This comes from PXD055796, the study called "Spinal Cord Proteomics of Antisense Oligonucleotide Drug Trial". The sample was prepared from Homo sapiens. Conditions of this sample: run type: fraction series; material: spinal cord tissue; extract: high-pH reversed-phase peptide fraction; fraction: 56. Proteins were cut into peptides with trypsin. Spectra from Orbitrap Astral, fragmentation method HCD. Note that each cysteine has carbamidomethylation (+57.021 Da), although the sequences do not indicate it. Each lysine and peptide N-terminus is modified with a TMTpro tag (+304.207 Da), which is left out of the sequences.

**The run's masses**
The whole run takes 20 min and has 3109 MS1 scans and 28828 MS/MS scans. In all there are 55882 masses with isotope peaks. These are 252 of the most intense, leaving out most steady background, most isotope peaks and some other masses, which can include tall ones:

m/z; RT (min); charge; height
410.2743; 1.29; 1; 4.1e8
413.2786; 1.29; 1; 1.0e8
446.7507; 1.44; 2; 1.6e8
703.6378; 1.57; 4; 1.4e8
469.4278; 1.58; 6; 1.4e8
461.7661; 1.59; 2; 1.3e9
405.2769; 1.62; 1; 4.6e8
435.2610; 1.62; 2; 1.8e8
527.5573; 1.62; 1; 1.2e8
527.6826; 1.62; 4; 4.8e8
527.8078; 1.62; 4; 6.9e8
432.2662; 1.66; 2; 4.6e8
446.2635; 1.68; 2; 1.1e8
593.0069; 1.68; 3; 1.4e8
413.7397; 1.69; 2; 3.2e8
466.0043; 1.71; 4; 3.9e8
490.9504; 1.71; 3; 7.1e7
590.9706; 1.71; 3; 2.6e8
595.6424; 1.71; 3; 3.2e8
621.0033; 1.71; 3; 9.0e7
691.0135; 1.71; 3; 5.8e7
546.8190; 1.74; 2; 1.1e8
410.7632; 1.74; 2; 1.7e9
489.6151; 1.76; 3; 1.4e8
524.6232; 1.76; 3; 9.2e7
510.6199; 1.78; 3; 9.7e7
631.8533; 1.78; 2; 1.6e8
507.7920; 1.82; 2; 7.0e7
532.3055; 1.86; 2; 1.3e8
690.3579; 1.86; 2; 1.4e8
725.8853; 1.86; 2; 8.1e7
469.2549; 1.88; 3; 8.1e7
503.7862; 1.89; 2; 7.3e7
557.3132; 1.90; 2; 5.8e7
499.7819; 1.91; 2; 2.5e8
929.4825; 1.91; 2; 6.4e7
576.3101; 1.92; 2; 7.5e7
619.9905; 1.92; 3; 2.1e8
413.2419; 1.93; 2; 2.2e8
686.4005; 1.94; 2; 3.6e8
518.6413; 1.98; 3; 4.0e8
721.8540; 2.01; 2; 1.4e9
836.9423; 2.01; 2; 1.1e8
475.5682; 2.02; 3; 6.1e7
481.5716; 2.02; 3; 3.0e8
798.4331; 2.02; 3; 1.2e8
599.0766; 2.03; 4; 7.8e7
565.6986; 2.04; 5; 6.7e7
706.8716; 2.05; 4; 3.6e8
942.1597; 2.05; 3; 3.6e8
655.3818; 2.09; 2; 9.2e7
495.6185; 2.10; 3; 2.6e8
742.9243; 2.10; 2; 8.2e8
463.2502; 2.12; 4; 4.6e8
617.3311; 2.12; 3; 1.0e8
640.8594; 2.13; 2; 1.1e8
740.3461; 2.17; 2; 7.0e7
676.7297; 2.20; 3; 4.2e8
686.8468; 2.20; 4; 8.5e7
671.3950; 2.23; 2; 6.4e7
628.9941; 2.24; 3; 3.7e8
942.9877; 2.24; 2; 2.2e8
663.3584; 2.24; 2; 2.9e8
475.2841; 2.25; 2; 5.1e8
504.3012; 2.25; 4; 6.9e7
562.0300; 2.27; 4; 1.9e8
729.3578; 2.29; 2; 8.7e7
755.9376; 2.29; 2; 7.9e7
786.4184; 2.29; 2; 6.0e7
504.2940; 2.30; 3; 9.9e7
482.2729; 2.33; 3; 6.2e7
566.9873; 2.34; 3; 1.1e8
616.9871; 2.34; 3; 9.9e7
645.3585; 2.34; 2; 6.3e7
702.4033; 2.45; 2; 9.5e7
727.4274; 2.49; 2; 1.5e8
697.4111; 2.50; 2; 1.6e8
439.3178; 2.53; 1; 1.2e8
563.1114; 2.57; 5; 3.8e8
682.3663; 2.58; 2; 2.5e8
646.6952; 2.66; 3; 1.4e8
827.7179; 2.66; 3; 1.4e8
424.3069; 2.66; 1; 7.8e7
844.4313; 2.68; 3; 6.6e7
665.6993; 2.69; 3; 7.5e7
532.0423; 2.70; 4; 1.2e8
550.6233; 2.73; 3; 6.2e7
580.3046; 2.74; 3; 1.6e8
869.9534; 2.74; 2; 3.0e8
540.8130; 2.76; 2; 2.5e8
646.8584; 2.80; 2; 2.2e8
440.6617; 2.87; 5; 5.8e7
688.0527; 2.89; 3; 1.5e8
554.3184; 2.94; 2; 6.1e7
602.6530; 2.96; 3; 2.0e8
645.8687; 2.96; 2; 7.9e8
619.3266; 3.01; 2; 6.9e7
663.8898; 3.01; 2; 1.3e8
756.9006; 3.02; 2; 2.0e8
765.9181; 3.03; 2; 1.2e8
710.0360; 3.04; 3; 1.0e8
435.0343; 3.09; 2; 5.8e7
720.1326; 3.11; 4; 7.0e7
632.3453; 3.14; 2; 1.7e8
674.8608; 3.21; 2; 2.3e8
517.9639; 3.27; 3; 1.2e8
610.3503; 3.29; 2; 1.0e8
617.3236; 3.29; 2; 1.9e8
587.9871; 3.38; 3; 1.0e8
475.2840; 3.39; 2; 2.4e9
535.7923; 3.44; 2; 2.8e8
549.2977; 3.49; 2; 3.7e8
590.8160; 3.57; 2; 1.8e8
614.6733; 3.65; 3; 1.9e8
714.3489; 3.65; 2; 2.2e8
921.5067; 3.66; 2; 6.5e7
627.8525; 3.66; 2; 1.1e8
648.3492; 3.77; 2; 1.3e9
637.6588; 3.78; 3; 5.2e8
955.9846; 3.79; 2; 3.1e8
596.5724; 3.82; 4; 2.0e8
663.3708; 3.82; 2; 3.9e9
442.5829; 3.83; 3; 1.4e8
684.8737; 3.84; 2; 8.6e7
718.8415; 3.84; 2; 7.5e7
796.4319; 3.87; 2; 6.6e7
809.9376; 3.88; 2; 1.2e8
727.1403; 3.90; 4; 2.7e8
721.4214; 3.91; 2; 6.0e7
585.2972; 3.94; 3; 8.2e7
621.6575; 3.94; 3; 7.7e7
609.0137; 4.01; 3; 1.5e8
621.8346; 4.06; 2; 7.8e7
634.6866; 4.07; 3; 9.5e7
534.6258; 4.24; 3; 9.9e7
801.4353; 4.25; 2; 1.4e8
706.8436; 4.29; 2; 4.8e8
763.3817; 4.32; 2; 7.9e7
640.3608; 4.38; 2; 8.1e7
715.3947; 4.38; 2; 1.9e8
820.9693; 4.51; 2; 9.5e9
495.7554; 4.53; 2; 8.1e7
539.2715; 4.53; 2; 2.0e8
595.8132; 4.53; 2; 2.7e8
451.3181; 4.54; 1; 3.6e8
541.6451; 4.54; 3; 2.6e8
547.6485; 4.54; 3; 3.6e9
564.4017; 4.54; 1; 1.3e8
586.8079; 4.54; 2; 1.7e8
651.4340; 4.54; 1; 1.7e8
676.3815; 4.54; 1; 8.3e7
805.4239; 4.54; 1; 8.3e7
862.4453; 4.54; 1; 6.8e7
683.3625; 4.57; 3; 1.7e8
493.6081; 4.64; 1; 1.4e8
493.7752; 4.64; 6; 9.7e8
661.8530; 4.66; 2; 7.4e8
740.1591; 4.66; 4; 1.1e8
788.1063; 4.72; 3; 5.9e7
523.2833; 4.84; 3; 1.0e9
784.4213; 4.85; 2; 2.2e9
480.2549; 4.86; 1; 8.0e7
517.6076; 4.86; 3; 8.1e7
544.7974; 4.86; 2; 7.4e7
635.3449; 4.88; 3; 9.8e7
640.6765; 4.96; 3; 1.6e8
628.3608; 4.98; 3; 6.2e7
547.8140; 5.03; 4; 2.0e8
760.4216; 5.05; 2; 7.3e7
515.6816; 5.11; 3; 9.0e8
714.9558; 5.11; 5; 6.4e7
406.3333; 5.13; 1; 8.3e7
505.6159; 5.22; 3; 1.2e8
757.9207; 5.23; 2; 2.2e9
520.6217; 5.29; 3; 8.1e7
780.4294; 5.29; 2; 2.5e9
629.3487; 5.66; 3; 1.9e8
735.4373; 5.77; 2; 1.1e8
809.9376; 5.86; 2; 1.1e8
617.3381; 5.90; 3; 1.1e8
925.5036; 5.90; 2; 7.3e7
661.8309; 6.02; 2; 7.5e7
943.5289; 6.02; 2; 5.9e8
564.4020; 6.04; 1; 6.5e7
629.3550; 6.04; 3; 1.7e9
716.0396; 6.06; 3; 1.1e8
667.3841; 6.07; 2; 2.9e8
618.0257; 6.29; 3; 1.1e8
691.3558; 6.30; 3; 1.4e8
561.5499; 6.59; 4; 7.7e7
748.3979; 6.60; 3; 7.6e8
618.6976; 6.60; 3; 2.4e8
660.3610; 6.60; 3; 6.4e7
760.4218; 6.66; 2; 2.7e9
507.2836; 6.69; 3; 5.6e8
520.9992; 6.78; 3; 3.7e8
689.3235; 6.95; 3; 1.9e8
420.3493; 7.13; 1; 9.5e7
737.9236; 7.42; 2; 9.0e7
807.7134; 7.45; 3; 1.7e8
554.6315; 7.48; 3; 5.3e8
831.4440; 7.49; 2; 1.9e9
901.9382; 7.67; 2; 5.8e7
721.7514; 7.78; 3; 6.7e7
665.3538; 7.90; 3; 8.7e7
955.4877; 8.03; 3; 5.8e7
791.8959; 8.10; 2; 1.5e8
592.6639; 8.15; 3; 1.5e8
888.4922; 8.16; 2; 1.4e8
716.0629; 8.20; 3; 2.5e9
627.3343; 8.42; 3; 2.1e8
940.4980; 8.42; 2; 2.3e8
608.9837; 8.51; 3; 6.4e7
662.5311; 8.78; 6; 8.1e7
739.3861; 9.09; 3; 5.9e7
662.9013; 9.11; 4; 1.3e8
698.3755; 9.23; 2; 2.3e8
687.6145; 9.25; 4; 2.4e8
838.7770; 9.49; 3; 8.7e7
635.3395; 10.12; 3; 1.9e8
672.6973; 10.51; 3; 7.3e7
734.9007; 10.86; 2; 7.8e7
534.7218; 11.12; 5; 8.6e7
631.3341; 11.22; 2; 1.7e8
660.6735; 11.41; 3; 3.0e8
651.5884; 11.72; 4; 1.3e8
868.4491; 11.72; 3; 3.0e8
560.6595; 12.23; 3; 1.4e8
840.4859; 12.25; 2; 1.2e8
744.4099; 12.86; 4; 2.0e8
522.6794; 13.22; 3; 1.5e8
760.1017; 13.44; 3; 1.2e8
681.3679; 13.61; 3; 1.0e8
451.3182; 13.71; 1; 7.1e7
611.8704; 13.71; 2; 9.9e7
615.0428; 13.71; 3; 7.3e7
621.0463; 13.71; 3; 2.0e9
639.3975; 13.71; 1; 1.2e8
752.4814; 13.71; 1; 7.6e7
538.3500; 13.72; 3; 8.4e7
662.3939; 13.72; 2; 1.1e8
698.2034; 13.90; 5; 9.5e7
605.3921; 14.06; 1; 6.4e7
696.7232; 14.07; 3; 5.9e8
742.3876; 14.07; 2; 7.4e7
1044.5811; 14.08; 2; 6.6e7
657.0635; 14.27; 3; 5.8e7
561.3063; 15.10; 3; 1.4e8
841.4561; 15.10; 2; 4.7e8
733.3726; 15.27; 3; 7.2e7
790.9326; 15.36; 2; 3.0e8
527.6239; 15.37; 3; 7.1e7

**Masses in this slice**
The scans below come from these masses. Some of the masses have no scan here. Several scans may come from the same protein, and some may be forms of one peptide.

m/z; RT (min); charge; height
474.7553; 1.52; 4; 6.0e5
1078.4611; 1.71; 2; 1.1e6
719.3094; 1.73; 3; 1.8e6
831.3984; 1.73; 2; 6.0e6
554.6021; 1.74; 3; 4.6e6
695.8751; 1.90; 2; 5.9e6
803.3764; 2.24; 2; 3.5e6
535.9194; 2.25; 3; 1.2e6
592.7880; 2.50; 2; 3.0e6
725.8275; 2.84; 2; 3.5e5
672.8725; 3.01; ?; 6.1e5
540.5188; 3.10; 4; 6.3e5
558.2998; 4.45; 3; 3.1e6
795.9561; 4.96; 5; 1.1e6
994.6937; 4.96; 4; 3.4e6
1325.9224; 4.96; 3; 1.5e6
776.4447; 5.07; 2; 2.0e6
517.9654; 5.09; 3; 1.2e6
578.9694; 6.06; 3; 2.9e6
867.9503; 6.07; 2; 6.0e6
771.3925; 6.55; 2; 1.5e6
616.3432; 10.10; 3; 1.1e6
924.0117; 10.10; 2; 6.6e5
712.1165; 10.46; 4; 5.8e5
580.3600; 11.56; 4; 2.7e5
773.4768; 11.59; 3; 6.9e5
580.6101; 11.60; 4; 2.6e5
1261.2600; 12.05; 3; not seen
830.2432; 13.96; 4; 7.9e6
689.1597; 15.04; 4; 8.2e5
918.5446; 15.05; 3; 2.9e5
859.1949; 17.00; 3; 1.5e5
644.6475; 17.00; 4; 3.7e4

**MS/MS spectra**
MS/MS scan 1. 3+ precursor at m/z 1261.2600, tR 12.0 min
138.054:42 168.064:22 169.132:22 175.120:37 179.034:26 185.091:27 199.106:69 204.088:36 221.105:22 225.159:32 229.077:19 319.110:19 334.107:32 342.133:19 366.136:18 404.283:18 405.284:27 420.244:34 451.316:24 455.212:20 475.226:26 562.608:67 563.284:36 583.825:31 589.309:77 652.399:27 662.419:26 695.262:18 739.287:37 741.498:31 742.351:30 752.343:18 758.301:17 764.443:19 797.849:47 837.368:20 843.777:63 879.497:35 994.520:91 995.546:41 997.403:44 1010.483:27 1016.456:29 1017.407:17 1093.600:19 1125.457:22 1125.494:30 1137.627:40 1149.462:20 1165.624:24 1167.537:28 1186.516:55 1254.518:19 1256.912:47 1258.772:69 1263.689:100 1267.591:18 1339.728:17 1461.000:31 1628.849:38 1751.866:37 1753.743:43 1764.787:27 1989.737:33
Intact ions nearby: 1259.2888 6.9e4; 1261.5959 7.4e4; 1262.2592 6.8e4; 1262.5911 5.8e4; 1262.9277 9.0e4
Peak annotations: 175.120 -> y1, 589.309 -> y5, 797.849 -> y13++, 404.283 -> b1, 879.497 -> b6, 994.520 -> b7, 1093.600 -> b8, 1263.689 -> b10, 475.226 -> y4-NH3, 334.107 -> int SMD, 455.212 -> int VPEE
Hits:
#1 VSGISMDVAVPEETGQDPALEVEQCSCPPGYR [high, 90%]
From: Basement membrane-specific heparan sulfate proteoglycan core protein (HSPG2, P98160)

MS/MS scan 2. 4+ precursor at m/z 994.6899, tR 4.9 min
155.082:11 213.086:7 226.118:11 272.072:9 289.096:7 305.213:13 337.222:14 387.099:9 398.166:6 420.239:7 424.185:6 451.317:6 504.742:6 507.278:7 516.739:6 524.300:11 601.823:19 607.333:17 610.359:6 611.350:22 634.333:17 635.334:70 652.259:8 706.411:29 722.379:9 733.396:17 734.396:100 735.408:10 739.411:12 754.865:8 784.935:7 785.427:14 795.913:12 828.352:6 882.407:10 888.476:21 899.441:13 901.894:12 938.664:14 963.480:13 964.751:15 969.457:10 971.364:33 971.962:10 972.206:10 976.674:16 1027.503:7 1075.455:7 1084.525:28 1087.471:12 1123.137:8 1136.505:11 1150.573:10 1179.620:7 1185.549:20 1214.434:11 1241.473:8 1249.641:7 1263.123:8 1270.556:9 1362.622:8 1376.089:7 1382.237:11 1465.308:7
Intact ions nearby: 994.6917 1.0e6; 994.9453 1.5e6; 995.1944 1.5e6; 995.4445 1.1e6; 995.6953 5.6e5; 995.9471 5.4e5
Peak annotations: 451.317 -> y1, 611.350 -> y2, 739.411 -> y3, 899.441 -> y4, 1027.503 -> y5, 1084.525 -> y6, 1136.505 -> y18++, 420.239 -> b1, 507.278 -> b2, 635.334 -> b3, 734.396 -> b4, 888.476 -> b6, 722.379 -> y3-NH3, 882.407 -> y4-NH3, 607.333 -> a3, 706.411 -> a4, 398.166 -> int DPQG, 305.213 -> cleaved tag
Hits:
#1 DSQVPGPIGCNCDPQGSVSSQCDAAGQCQCK [high, 90%]
From: Basement membrane-specific heparan sulfate proteoglycan core protein (HSPG2, P98160)

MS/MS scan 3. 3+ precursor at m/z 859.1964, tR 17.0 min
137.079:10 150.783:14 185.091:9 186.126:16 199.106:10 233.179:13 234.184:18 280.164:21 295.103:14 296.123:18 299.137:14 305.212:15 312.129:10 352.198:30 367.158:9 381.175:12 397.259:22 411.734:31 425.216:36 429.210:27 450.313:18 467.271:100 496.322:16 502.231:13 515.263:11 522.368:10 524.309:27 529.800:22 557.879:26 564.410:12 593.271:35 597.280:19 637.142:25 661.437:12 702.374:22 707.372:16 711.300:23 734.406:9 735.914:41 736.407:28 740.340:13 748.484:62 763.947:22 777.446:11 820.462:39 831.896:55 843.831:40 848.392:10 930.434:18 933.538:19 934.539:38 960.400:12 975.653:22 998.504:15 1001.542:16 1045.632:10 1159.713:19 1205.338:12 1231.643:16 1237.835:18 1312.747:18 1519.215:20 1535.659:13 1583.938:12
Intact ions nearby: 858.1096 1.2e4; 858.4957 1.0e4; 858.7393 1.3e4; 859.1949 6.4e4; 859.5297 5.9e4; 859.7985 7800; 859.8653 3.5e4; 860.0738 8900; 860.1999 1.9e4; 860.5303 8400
Peak annotations: 564.410 -> y2, 748.484 -> y4, 707.372 -> b3, 820.462 -> b4, 933.538 -> b5, 1159.713 -> b7, 1583.938 -> b11-H2O
Hits:
#1 ELCLLLLNQSLLLPSLK [high, 90%]
From: NBAS subunit of NRZ tethering complex (NBAS, A2RRP1)

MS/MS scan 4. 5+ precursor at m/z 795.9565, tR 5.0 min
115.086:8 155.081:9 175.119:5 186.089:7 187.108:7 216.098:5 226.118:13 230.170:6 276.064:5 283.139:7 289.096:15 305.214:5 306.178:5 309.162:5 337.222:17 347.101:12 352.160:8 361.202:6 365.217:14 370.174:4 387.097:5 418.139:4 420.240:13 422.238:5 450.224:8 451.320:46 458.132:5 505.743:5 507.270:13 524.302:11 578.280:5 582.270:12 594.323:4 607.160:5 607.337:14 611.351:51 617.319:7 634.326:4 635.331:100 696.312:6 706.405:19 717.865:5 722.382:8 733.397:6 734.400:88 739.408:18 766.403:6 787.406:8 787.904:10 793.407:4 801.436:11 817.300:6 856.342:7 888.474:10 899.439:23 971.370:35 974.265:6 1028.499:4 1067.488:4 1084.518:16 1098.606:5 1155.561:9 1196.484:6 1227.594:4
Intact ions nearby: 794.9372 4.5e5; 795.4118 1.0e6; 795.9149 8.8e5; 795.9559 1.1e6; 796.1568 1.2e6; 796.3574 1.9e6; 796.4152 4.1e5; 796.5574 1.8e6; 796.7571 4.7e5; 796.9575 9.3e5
Same neutral mass as scan 2, in a different charge state and at about the same time. Recurring here: scan 2's b3, b4, b6, y1, y2, y3, y4 and y6.
Peak annotations: 451.320 -> y1, 611.351 -> y2, 306.178 -> y2++, 739.408 -> y3, 899.439 -> y4, 450.224 -> y4++, 1084.518 -> y6, 1155.561 -> y7, 578.280 -> y7++, 420.240 -> b1, 507.270 -> b2, 635.331 -> b3, 734.400 -> b4, 888.474 -> b6, 1098.606 -> b8, 594.323 -> y2-NH3, 722.382 -> y3-NH3, 505.743 -> y5-NH3++, 1067.488 -> y6-NH3, 617.319 -> b3-H2O, 607.337 -> a3, 706.405 -> a4, 155.081 -> int PG, 186.089 -> int QG, 187.108 -> int SV, 216.098 -> int SQ, 226.118 -> int PQ, 276.064 -> int CD, 283.139 -> int PQG, 289.096 -> int QC, 347.101 -> int CDA, 365.217 -> int PGPI, 370.174 -> int PQGS, 418.139 -> int CDAA, 422.238 -> int PGPIG, 582.270 -> int PGPIGC, 305.214 -> cleaved tag
Hits:
#1 DSQVPGPIGCNCDPQGSVSSQCDAAGQCQCK [high, 90%]
From: Basement membrane-specific heparan sulfate proteoglycan core protein (HSPG2, P98160)

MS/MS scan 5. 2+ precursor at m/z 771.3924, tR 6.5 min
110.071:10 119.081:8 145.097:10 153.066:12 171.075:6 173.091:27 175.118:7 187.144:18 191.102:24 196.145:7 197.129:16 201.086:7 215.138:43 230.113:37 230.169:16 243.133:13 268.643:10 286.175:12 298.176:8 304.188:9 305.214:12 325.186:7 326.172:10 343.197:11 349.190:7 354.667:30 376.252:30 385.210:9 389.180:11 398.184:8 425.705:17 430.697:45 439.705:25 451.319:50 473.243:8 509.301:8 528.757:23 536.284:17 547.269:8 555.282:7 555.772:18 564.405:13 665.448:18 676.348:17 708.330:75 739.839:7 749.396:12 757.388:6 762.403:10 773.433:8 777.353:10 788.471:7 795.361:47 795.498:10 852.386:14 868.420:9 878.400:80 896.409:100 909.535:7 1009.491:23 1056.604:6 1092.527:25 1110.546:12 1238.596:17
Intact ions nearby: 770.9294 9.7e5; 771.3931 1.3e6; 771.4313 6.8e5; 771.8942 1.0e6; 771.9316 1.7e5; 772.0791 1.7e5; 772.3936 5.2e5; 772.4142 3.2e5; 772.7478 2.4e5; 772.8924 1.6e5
Peak annotations: 191.102 -> y2, 304.188 -> y3, 376.252 -> b1, 536.284 -> b2, 708.330 -> b4, 795.361 -> b5, 896.409 -> b6, 1009.491 -> b7, 1110.546 -> b8, 1238.596 -> b9, 173.091 -> y2-H2O, 286.175 -> y3-H2O, 777.353 -> b5-H2O, 878.400 -> b6-H2O, 1092.527 -> b8-H2O, 868.420 -> a6, 187.144 -> int TL-CO, 197.129 -> int TL-H2O, 215.138 -> int TL, 230.113 -> int TQ, 325.186 -> int LTQ-H2O, 343.197 -> int LTQ, 305.214 -> cleaved tag
Hits:
#1 ACGDSTLTQITA [very high, 99%]
From: Guanine nucleotide-binding protein G(I)/G(S)/G(T) subunit beta-2 (GNB2, P62879)

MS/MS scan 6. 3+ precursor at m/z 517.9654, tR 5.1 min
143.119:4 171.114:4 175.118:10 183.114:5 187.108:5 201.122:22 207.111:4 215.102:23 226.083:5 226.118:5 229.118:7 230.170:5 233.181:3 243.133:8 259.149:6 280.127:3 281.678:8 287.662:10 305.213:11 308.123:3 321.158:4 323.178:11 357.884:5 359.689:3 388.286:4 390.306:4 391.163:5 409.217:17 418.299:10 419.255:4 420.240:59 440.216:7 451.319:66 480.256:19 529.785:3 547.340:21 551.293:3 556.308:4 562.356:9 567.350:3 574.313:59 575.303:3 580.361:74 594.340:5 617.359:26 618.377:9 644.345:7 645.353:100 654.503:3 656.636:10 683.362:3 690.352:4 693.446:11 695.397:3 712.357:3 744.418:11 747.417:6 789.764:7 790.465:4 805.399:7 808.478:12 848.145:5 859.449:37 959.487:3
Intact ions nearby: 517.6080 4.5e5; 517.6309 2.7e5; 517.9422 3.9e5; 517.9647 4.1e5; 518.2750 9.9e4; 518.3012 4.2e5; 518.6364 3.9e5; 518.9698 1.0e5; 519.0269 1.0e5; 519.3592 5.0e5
Peak annotations: 451.319 -> y1, 580.361 -> y2, 693.446 -> y3, 808.478 -> y4, 420.240 -> b1, 574.313 -> b3, 645.353 -> b4, 744.418 -> b5, 859.449 -> b6, 562.356 -> y2-H2O, 281.678 -> y2-H2O++, 790.465 -> y4-H2O, 556.308 -> b3-H2O, 617.359 -> a4, 143.119 -> int AV-CO, 171.114 -> int AV, 187.108 -> int VD-CO, 201.122 -> int DL-CO, 215.102 -> int VD, 226.118 -> int PGA, 229.118 -> int DL, 243.133 -> int LE, 440.216 -> int PGAVD, 305.213 -> cleaved tag
Hits:
#1 DPGAVDLEK [very high, 99%]
From: MIF4G domain-containing protein (MIF4GD, A9UHW6)

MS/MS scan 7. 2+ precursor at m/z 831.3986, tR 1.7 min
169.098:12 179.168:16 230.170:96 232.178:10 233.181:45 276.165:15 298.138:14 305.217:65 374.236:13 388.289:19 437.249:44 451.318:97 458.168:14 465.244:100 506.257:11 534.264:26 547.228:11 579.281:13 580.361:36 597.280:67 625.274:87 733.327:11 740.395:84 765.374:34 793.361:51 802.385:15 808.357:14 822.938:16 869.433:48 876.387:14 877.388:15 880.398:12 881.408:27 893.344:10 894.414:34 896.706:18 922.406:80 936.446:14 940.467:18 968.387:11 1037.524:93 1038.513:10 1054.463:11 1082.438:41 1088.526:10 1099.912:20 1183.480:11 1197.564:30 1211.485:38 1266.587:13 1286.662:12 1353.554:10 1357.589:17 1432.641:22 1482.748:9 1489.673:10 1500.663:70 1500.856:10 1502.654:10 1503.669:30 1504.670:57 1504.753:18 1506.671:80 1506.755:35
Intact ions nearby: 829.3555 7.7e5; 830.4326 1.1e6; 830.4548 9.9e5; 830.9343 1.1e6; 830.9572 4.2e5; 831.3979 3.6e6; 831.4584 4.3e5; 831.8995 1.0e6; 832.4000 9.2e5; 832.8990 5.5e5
Peak annotations: 451.318 -> y1, 580.361 -> y2, 740.395 -> y3, 869.433 -> y4, 940.467 -> y5, 1037.524 -> y6, 465.244 -> b1, 625.274 -> b2, 793.361 -> b4, 922.406 -> b5, 1082.438 -> b6, 1211.485 -> b7, 437.249 -> a1, 597.280 -> a2, 894.414 -> a5, 1183.480 -> a7, 169.098 -> int PA, 298.138 -> int PAE, 458.168 -> int CPAE
Hits:
#1 CCPAECEK [very high, 99%]
From: Metallothionein-3 (MT3, P25713)

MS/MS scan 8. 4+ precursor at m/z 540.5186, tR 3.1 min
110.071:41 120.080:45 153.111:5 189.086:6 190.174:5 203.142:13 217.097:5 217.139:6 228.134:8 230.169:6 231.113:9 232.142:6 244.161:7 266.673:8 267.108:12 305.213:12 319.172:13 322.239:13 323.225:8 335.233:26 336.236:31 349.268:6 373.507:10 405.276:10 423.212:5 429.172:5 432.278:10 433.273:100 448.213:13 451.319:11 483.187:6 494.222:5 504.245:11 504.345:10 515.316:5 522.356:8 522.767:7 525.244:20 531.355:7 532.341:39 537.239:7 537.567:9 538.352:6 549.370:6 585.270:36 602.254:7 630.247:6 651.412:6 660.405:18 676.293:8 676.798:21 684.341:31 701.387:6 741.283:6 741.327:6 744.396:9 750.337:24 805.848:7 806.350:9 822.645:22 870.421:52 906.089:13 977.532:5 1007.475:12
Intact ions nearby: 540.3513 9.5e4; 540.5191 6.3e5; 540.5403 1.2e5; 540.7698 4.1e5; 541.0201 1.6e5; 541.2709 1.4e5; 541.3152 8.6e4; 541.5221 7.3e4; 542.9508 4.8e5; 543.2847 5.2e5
Peak annotations: 232.142 -> y2, 319.172 -> y3, 448.213 -> y4, 585.270 -> y5, 684.341 -> y6, 870.421 -> y7, 1007.475 -> y8, 504.245 -> y8++, 676.798 -> y11++, 750.337 -> y12++, 433.273 -> b1, 532.341 -> b2, 660.405 -> b3, 741.327 -> y12-H2O++, 805.848 -> y13-NH3++, 515.316 -> b2-NH3, 405.276 -> a1, 504.345 -> a2, 228.134 -> int VQ, 267.108 -> int EH, 423.212 -> int HWV, 110.071 -> H immonium, 120.080 -> F immonium, 305.213 -> cleaved tag, 806.350 -> y13-NH3++ 13C
Hits:
#1 QVQFSEEHWVHESGR [very high, 99%]
From: Basement membrane-specific heparan sulfate proteoglycan core protein (HSPG2, P98160)

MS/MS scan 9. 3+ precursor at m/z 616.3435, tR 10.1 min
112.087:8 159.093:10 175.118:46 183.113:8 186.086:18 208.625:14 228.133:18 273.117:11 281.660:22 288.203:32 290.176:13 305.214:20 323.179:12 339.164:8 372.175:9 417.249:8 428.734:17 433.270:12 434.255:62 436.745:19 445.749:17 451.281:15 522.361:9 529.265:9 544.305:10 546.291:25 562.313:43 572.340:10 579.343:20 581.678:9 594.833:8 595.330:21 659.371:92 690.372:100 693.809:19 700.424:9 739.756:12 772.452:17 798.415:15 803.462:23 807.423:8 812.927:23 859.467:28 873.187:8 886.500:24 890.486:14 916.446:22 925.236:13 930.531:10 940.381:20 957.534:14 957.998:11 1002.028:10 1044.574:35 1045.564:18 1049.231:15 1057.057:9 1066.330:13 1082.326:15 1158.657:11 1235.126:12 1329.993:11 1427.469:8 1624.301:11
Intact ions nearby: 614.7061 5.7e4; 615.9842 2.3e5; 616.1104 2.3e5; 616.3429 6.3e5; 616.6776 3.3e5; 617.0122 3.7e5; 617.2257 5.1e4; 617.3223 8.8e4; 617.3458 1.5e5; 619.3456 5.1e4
Peak annotations: 175.118 -> y1, 288.203 -> y2, 417.249 -> y3, 546.291 -> y4, 659.371 -> y5, 772.452 -> y6, 886.500 -> y7, 957.534 -> y8, 1044.574 -> y9, 434.255 -> b1, 562.313 -> b2, 690.372 -> b3, 803.462 -> b4, 890.486 -> b5, 529.265 -> y4-NH3, 544.305 -> b2-H2O, 186.086 -> int AN, 228.133 -> int NI, 273.117 -> int SAN, 372.175 -> int IEE, 112.087 -> R-NH3 immonium, 305.214 -> cleaved tag
Hits:
#1 EQQLSANIIEELR [very high, 99%]
From: Sushi repeat-containing protein SRPX2 (SRPX2, O60687)

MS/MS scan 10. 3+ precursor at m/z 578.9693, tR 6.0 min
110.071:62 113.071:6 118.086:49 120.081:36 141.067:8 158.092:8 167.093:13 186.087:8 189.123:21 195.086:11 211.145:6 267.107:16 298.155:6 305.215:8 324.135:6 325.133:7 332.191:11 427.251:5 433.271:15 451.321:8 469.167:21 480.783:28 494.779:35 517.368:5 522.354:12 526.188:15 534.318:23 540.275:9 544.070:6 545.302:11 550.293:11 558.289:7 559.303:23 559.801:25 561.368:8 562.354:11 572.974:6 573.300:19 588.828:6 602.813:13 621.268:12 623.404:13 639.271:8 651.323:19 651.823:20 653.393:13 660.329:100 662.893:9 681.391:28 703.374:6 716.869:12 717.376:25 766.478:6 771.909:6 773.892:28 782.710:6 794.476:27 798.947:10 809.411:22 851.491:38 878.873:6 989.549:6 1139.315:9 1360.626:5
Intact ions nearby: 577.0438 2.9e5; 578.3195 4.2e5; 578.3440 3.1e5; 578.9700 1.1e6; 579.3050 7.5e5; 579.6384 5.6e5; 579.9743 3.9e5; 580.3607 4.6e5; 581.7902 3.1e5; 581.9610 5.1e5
Peak annotations: 118.086 -> y1, 189.123 -> y2, 651.823 -> y12++, 433.271 -> b1, 534.318 -> b2, 681.391 -> b3, 794.476 -> b4, 851.491 -> b5, 494.779 -> b6++, 559.303 -> b7++, 602.813 -> b8++, 660.329 -> b9++, 716.869 -> b10++, 773.892 -> b11++, 809.411 -> b12++, 550.293 -> b7-H2O++, 651.323 -> b9-H2O++, 653.393 -> a3, 766.478 -> a4, 573.300 -> parent-NH3+++, 158.092 -> int NA-CO, 167.093 -> int GH-CO, 186.087 -> int NA, 195.086 -> int GH, 267.107 -> int HE, 469.167 -> int HESD, 110.071 -> H immonium, 120.081 -> F immonium, 305.215 -> cleaved tag, 559.801 -> b7++ 13C
Hits:
#1 QTFIGHESDINAV [very high, 99%]
From: Guanine nucleotide-binding protein G(I)/G(S)/G(T) subunit beta-2 (GNB2, P62879)

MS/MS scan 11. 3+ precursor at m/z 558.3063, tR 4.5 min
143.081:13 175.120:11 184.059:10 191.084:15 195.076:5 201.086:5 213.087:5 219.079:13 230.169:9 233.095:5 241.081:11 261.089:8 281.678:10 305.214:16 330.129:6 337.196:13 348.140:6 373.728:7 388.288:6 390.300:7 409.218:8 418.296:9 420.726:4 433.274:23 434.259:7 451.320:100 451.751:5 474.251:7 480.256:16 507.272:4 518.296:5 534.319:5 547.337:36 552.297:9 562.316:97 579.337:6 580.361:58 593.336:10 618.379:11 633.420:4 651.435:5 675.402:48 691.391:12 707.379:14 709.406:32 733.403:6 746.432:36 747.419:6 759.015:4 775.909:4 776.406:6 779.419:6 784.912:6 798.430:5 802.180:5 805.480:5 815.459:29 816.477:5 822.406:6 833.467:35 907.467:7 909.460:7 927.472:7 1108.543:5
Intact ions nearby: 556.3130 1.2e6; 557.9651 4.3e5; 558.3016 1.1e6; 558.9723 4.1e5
Peak annotations: 451.320 -> y1, 580.361 -> y2, 709.406 -> y3, 420.726 -> y4++, 927.472 -> y5, 433.274 -> b1, 562.316 -> b2, 675.402 -> b3, 746.432 -> b4, 833.467 -> b5, 281.678 -> y2-H2O++, 691.391 -> y3-H2O, 909.460 -> y5-H2O, 815.459 -> b5-H2O, 534.319 -> a2, 552.297 -> parent-H2O+++, 191.084 -> int SM-CO, 219.079 -> int SM, 233.095 -> int ME-CO, 261.089 -> int ME, 305.214 -> cleaved tag
Hits:
#1 QELASMEEK [very high, 99%]
From: Transmembrane and coiled-coil domains protein 2 (TMCC2, O75069) (or a close relative)

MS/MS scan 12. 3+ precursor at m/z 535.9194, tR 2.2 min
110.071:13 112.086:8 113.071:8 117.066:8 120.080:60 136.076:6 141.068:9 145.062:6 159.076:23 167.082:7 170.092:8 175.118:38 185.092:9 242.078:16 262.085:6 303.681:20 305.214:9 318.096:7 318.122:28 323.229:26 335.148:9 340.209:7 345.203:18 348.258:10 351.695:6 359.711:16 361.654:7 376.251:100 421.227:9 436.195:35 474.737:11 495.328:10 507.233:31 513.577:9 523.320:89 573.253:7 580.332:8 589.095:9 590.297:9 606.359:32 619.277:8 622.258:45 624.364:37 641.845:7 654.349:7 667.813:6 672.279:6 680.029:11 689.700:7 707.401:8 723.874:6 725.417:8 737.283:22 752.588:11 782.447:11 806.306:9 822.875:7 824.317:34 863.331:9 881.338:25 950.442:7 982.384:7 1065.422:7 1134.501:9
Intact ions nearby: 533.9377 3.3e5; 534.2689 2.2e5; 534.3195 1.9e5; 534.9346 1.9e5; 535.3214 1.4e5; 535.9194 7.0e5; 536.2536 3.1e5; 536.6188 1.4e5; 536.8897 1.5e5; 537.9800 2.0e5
Peak annotations: 175.118 -> y1, 335.148 -> y2, 436.195 -> y3, 507.233 -> y4, 622.258 -> y5, 737.283 -> y6, 824.317 -> y7, 881.338 -> y8, 982.384 -> y9, 376.251 -> b1, 523.320 -> b2, 624.364 -> b3, 725.417 -> b4, 318.122 -> y2-NH3, 806.306 -> y7-H2O, 863.331 -> y8-H2O, 1065.422 -> y10-H2O, 606.359 -> b3-H2O, 707.401 -> b4-H2O, 348.258 -> a1, 495.328 -> a2, 117.066 -> int GS-CO, 145.062 -> int GS, 159.076 -> int TG, 262.085 -> int TC, 112.086 -> R-NH3 immonium, 120.080 -> F immonium, 305.214 -> cleaved tag
Hits:
#1 AFTTGSDDATCR [very high, 99%]
From: Guanine nucleotide-binding protein G(I)/G(S)/G(T) subunit beta-2 (GNB2, P62879)

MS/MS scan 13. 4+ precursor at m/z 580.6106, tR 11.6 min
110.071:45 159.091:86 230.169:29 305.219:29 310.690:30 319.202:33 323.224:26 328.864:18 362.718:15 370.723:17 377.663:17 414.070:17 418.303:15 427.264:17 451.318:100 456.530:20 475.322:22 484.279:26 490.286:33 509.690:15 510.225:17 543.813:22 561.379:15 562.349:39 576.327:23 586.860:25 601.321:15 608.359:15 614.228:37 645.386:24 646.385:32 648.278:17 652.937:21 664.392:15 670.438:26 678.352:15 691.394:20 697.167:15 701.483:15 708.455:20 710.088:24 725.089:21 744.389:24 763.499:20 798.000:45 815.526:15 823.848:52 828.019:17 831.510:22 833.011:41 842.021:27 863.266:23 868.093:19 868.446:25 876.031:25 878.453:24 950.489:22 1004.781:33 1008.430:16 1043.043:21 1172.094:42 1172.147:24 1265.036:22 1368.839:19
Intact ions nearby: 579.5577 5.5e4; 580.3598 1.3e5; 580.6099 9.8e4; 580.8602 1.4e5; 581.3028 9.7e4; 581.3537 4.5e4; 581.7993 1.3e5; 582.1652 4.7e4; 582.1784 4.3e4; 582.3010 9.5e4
Peak annotations: 451.318 -> y1, 319.202 -> y2++, 362.718 -> y3++, 815.526 -> b5, 798.000 -> b13++, 310.690 -> y2-NH3++, 159.091 -> W immonium
Hits:
#1 LNVAIVRPSIVGASWK via the M+1 peak [very low, 30%]
From: Fatty acyl-CoA reductase 1 (FAR1, Q8WVX9), if the peptide is right

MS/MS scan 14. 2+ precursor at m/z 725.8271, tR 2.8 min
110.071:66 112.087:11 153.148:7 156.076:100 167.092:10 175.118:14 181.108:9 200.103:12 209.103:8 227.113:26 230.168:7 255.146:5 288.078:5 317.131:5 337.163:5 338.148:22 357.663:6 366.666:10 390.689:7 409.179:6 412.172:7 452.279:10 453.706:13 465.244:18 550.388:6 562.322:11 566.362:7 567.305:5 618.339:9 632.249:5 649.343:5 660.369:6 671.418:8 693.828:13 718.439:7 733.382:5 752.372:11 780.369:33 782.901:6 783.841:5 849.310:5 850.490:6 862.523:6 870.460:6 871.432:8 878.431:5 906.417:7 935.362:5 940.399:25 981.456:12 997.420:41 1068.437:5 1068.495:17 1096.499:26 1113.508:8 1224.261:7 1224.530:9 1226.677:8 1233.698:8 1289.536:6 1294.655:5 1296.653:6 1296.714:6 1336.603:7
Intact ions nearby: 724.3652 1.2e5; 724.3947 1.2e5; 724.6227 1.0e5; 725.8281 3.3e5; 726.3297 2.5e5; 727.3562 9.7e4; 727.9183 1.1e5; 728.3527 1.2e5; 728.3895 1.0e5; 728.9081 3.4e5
Peak annotations: 156.076 -> y1, 227.113 -> y2, 465.244 -> b1, 780.369 -> b3, 940.399 -> b4, 997.420 -> b5, 1096.499 -> b6, 1224.530 -> b7, 209.103 -> y2-H2O, 337.163 -> y3-H2O, 338.148 -> y3-NH3, 752.372 -> a3, 1068.495 -> a6, 200.103 -> int QA, 110.071 -> H immonium
Hits:
#1 CEWCGVQAH [very high, 99%]
From: Diacylglycerol kinase theta (DGKQ, P52824)

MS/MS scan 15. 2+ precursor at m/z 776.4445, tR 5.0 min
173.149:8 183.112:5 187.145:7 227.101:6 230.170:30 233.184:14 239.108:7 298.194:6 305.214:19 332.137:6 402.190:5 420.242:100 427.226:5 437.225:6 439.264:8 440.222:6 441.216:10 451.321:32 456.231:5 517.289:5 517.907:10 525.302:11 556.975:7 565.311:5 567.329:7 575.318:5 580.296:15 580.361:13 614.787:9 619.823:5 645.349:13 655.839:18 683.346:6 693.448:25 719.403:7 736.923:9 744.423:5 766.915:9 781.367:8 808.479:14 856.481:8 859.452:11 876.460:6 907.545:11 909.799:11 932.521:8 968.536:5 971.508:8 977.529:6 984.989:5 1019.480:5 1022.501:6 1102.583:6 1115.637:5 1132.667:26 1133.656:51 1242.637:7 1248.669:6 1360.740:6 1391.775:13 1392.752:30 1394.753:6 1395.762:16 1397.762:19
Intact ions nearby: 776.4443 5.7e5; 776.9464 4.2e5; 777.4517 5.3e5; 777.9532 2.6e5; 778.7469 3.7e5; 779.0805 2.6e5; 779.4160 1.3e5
Same neutral mass as scan 6, at another charge and at about the same time. Recurring here: that scan's b1, b4, b5, b6, y1, y2, y3 and y4.
Peak annotations: 451.321 -> y1, 580.361 -> y2, 693.448 -> y3, 808.479 -> y4, 907.545 -> y5, 1132.667 -> y8, 420.242 -> b1, 517.289 -> b2, 645.349 -> b4, 744.423 -> b5, 859.452 -> b6, 1115.637 -> y8-NH3, 305.214 -> cleaved tag
Hits:
#1 DPGAVDLEK [very high, 99%]
From: MIF4G domain-containing protein (MIF4GD, A9UHW6)

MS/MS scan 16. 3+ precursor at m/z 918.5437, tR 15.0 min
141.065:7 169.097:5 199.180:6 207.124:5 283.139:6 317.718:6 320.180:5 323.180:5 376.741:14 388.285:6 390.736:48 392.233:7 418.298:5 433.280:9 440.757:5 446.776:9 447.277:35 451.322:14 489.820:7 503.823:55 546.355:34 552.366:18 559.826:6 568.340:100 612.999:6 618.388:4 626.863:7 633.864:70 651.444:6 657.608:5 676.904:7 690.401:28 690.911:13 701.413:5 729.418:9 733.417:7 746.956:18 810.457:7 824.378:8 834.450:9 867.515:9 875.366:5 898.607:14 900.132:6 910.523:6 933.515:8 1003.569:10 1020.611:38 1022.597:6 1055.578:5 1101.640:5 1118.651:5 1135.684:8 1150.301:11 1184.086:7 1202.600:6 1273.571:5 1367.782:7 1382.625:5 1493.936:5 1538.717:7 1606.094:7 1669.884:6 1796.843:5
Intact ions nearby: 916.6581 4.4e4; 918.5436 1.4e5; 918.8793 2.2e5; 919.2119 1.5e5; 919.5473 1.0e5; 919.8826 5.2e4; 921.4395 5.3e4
Peak annotations: 451.322 -> y1, 552.366 -> y2, 651.444 -> y3, 1020.611 -> y7, 418.298 -> b1, 546.355 -> b2, 390.736 -> b4++, 447.277 -> b5++, 503.823 -> b6++, 1135.684 -> b7, 568.340 -> b7++, 633.864 -> b8++, 690.401 -> b9++, 746.956 -> b10++, 867.515 -> b12++, 1101.640 -> b17++, 1003.569 -> y7-NH3, 1118.651 -> b7-NH3, 559.826 -> b7-NH3++, 169.097 -> int PA, 283.139 -> int PAN
Hits:
#1 LQPHLLEMLIQLPANSVTK [very high, 99%]
From: GPI-anchor transamidase component PIGT (PIGT, Q969N2)

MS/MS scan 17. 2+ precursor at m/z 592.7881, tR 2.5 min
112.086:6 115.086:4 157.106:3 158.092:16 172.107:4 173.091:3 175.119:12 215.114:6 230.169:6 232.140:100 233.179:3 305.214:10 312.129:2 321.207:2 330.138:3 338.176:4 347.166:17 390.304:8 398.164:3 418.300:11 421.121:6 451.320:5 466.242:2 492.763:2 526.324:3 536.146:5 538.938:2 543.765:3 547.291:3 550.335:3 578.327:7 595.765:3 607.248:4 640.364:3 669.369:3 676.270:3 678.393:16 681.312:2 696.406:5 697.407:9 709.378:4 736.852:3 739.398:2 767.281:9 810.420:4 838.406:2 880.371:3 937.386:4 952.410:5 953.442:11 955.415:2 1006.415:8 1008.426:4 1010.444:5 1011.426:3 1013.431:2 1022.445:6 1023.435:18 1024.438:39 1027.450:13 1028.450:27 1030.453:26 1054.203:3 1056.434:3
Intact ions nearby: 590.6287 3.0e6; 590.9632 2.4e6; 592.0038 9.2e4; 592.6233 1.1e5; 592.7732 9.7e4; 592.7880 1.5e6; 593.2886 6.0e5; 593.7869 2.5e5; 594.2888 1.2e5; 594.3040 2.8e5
Peak annotations: 175.119 -> y1, 232.140 -> y2, 347.166 -> y3, 607.248 -> y5, 767.281 -> y6, 418.300 -> b1, 578.327 -> b2, 709.378 -> b3, 838.406 -> b4, 953.442 -> b5, 1010.444 -> b6, 158.092 -> y1-NH3, 215.114 -> y2-NH3, 330.138 -> y3-NH3, 390.304 -> a1, 550.335 -> a2, 810.420 -> a4, 421.121 -> int CME, 536.146 -> int CMED, 112.086 -> R-NH3 immonium, 305.214 -> cleaved tag
Hits:
#1 ICMEDGR [very high, 99%]
From: Sushi repeat-containing protein SRPX2 (SRPX2, O60687)

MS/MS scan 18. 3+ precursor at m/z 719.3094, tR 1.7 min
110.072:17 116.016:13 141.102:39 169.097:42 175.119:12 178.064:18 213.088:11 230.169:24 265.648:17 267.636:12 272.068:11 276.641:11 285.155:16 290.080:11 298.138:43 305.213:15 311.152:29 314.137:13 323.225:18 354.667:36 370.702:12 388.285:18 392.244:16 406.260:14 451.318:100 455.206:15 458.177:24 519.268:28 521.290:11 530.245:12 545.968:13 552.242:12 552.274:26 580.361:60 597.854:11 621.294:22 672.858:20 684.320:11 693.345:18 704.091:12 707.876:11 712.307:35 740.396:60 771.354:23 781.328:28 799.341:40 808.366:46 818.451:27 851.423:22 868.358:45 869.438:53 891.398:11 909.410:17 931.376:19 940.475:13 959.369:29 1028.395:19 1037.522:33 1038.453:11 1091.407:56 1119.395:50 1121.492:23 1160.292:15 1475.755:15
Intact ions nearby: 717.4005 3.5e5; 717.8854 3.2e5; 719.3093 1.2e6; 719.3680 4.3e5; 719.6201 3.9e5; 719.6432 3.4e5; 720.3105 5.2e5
Relative to scan 7, the neutral mass is about 494.12 Da heavier. The two peak together, so the shorter may have broken off the longer in the ion source. The peaks in common include that scan's y1, y2, y3, y4, y5 and y6. Shifted by that mass: that scan's b1 to 959.369 (b5 here), b2 to 1119.395 (b6 here).
Peak annotations: 451.318 -> y1, 580.361 -> y2, 740.396 -> y3, 370.702 -> y3++, 869.438 -> y4, 940.475 -> y5, 1037.522 -> y6, 519.268 -> y6++, 392.244 -> b1, 552.274 -> b2, 712.307 -> b3, 799.341 -> b4, 959.369 -> b5, 1119.395 -> b6, 851.423 -> y4-H2O, 781.328 -> b4-H2O, 684.320 -> a3, 931.376 -> a5, 1091.407 -> a6, 298.138 -> int PAE, 305.213 -> cleaved tag
Hits:
#1 SCCSCCPAECEK [very high, 99%]
From: Metallothionein-3 (MT3, P25713)

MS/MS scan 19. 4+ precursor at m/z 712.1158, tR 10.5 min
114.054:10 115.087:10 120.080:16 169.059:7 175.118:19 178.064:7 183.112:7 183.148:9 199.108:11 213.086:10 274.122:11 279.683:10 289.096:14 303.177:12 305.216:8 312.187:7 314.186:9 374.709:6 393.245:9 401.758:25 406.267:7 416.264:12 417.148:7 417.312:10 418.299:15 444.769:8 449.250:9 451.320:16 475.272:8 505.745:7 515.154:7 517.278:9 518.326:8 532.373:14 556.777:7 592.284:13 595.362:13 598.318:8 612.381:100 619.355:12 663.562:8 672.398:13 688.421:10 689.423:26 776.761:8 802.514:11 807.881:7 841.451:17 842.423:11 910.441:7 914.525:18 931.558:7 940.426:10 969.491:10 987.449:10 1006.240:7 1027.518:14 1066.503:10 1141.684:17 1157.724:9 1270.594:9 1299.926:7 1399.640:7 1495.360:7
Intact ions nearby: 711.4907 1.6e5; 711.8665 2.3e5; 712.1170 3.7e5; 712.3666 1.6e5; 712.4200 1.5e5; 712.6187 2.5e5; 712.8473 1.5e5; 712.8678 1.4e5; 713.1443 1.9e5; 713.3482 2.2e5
Peak annotations: 175.118 -> y1, 303.177 -> y2, 416.264 -> y3, 612.381 -> y5, 841.451 -> y7, 1027.518 -> y9, 1270.594 -> y11, 1399.640 -> y12, 418.299 -> b1, 689.423 -> b3, 802.514 -> b4, 401.758 -> b4++, 931.558 -> b5, 1157.724 -> b7, 595.362 -> y5-NH3, 505.745 -> y9-NH3++, 672.398 -> b3-NH3, 393.245 -> b4-NH3++, 914.525 -> b5-NH3, 213.086 -> int DP, 274.122 -> int IC, 289.096 -> int CQ, 305.216 -> cleaved tag
Hits:
#1 LRN(deam)IELICQENEGENDPVLQR via the M+1 peak [high, 90%]
From: Microtubule-associated protein RP/EB family member 1 (MAPRE1, Q15691)

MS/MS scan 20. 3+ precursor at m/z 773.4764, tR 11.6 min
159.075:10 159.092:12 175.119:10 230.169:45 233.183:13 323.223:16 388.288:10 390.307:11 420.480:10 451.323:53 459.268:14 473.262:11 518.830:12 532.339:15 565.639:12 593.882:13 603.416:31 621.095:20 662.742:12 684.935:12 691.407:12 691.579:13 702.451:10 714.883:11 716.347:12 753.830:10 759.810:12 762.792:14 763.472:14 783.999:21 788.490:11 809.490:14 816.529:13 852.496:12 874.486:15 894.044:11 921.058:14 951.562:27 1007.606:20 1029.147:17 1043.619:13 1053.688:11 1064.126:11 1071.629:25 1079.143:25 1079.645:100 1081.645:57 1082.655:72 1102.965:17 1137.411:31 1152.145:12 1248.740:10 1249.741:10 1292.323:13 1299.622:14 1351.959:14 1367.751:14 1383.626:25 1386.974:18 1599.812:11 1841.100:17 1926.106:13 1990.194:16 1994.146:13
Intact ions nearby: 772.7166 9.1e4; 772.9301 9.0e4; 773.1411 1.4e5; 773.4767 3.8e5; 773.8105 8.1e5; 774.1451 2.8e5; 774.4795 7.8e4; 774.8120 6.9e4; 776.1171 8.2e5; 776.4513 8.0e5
Peak annotations: 451.323 -> y1, 852.496 -> y5, 951.562 -> y6, 1248.740 -> y9, 894.044 -> y14++, 532.339 -> b2, 702.451 -> b4, 1053.688 -> b7-NH3, 390.307 -> a1, 603.416 -> a3, 159.092 -> W immonium, 1249.741 -> y9 13C
Hits:
#1 LNVAIVRPSIVGASWK [high, 90%]
From: Fatty acyl-CoA reductase 1 (FAR1, Q8WVX9)

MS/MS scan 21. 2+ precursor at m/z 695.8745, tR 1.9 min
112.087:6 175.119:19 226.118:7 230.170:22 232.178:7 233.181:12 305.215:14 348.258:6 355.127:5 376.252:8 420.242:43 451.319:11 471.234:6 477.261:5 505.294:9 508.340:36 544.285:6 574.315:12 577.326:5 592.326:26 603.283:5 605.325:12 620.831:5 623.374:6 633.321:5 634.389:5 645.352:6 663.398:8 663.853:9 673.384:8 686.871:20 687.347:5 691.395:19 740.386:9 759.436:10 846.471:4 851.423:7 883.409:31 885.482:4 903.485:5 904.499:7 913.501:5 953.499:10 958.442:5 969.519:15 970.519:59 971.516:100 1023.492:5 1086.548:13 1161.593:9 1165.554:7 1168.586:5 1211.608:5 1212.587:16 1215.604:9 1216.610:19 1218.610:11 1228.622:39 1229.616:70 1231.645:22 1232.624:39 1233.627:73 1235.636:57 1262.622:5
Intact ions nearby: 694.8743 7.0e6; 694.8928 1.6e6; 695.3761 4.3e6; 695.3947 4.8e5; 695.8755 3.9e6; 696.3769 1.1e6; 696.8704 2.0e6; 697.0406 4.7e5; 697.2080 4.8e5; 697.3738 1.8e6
Peak annotations: 451.319 -> y1, 508.340 -> y2, 623.374 -> y3, 971.516 -> y6, 420.242 -> b1, 605.325 -> b3, 883.409 -> b5, 953.499 -> y6-H2O, 477.261 -> y6-H2O++, 577.326 -> a3, 686.871 -> parent-H2O++, 305.215 -> cleaved tag
Hits:
#1 DANYDGK [high, 90%]
From: Microtubule-associated protein RP/EB family member 1 (MAPRE1, Q15691) (or a close relative)

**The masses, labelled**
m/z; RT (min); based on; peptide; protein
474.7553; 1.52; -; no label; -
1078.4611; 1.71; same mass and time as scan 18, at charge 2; SCCSCCPAECEK; MT3
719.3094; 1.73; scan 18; SCCSCCPAECEK; MT3
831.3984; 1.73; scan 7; CCPAECEK; MT3
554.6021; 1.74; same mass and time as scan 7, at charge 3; CCPAECEK; MT3
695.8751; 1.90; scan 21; DANYDGK; MAPRE1 (or a close relative)
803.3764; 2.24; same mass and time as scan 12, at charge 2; AFTTGSDDATCR; GNB2
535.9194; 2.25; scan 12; AFTTGSDDATCR; GNB2
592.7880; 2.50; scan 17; ICMEDGR; SRPX2
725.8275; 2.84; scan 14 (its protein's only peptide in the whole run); CEWCGVQAH; DGKQ (rests on one peptide)
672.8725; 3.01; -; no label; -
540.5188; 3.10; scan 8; QVQFSEEHWVHESGR; HSPG2
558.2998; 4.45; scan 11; QELASMEEK; TMCC2 (or a close relative)
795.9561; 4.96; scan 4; DSQVPGPIGCNCDPQGSVSSQCDAAGQCQCK; HSPG2
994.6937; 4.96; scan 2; DSQVPGPIGCNCDPQGSVSSQCDAAGQCQCK; HSPG2
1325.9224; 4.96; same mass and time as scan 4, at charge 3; DSQVPGPIGCNCDPQGSVSSQCDAAGQCQCK; HSPG2
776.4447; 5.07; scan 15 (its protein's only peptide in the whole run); DPGAVDLEK; MIF4GD (rests on one peptide)
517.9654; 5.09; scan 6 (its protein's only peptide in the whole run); DPGAVDLEK; MIF4GD (rests on one peptide)
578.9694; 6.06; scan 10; QTFIGHESDINAV; GNB2
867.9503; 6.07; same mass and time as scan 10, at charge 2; QTFIGHESDINAV; GNB2
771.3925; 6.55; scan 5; ACGDSTLTQITA; GNB2
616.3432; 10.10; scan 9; EQQLSANIIEELR; SRPX2
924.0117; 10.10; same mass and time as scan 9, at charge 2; EQQLSANIIEELR; SRPX2
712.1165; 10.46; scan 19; LRN(deam)IELICQENEGENDPVLQR via the M+1 peak; MAPRE1
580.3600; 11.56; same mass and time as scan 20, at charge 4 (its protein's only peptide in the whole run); LNVAIVRPSIVGASWK; FAR1 (rests on one peptide)
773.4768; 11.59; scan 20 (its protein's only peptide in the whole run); LNVAIVRPSIVGASWK; FAR1 (rests on one peptide)
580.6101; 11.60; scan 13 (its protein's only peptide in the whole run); LNVAIVRPSIVGASWK via the M+1 peak (only a guess); FAR1, if the peptide is right (rests on one peptide)
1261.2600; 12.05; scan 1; VSGISMDVAVPEETGQDPALEVEQCSCPPGYR; HSPG2
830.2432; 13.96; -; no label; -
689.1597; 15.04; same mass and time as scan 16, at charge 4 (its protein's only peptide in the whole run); LQPHLLEMLIQLPANSVTK; PIGT (rests on one peptide)
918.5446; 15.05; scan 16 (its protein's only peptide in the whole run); LQPHLLEMLIQLPANSVTK; PIGT (rests on one peptide)
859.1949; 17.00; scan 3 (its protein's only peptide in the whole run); ELCLLLLNQSLLLPSLK; NBAS (rests on one peptide)
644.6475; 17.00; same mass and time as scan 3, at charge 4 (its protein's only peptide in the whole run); ELCLLLLNQSLLLPSLK; NBAS (rests on one peptide)

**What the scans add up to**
- Scans 1, 2, 4 and 8: 3 peptides of Basement membrane-specific heparan sulfate proteoglycan core protein (HSPG2, P98160). These scans cover residues 661-675, 1102-1133 and 1266-1296 of its 4391 residues.
- Scans 5, 10 and 12: 3 peptides of Guanine nucleotide-binding protein G(I)/G(S)/G(T) subunit beta-2 (GNB2, P62879). These scans cover residues 24-35, 220-232 and 240-251 of its 340 residues.
- Scans 7 and 18: 2 peptides of Metallothionein-3 (MT3, P25713). These scans cover residues 33-44 of its 68 residues.
- Scans 9 and 17: 2 peptides of Sushi repeat-containing protein SRPX2 (SRPX2, O60687). These scans cover residues 162-168 and 394-406 of its 465 residues.
- Scans 19 and 21: 2 peptides of Microtubule-associated protein RP/EB family member 1 (MAPRE1, Q15691). These scans cover residues 116-122 and 221-241 of its 268 residues. 1 of the peptides could also come from a close relative.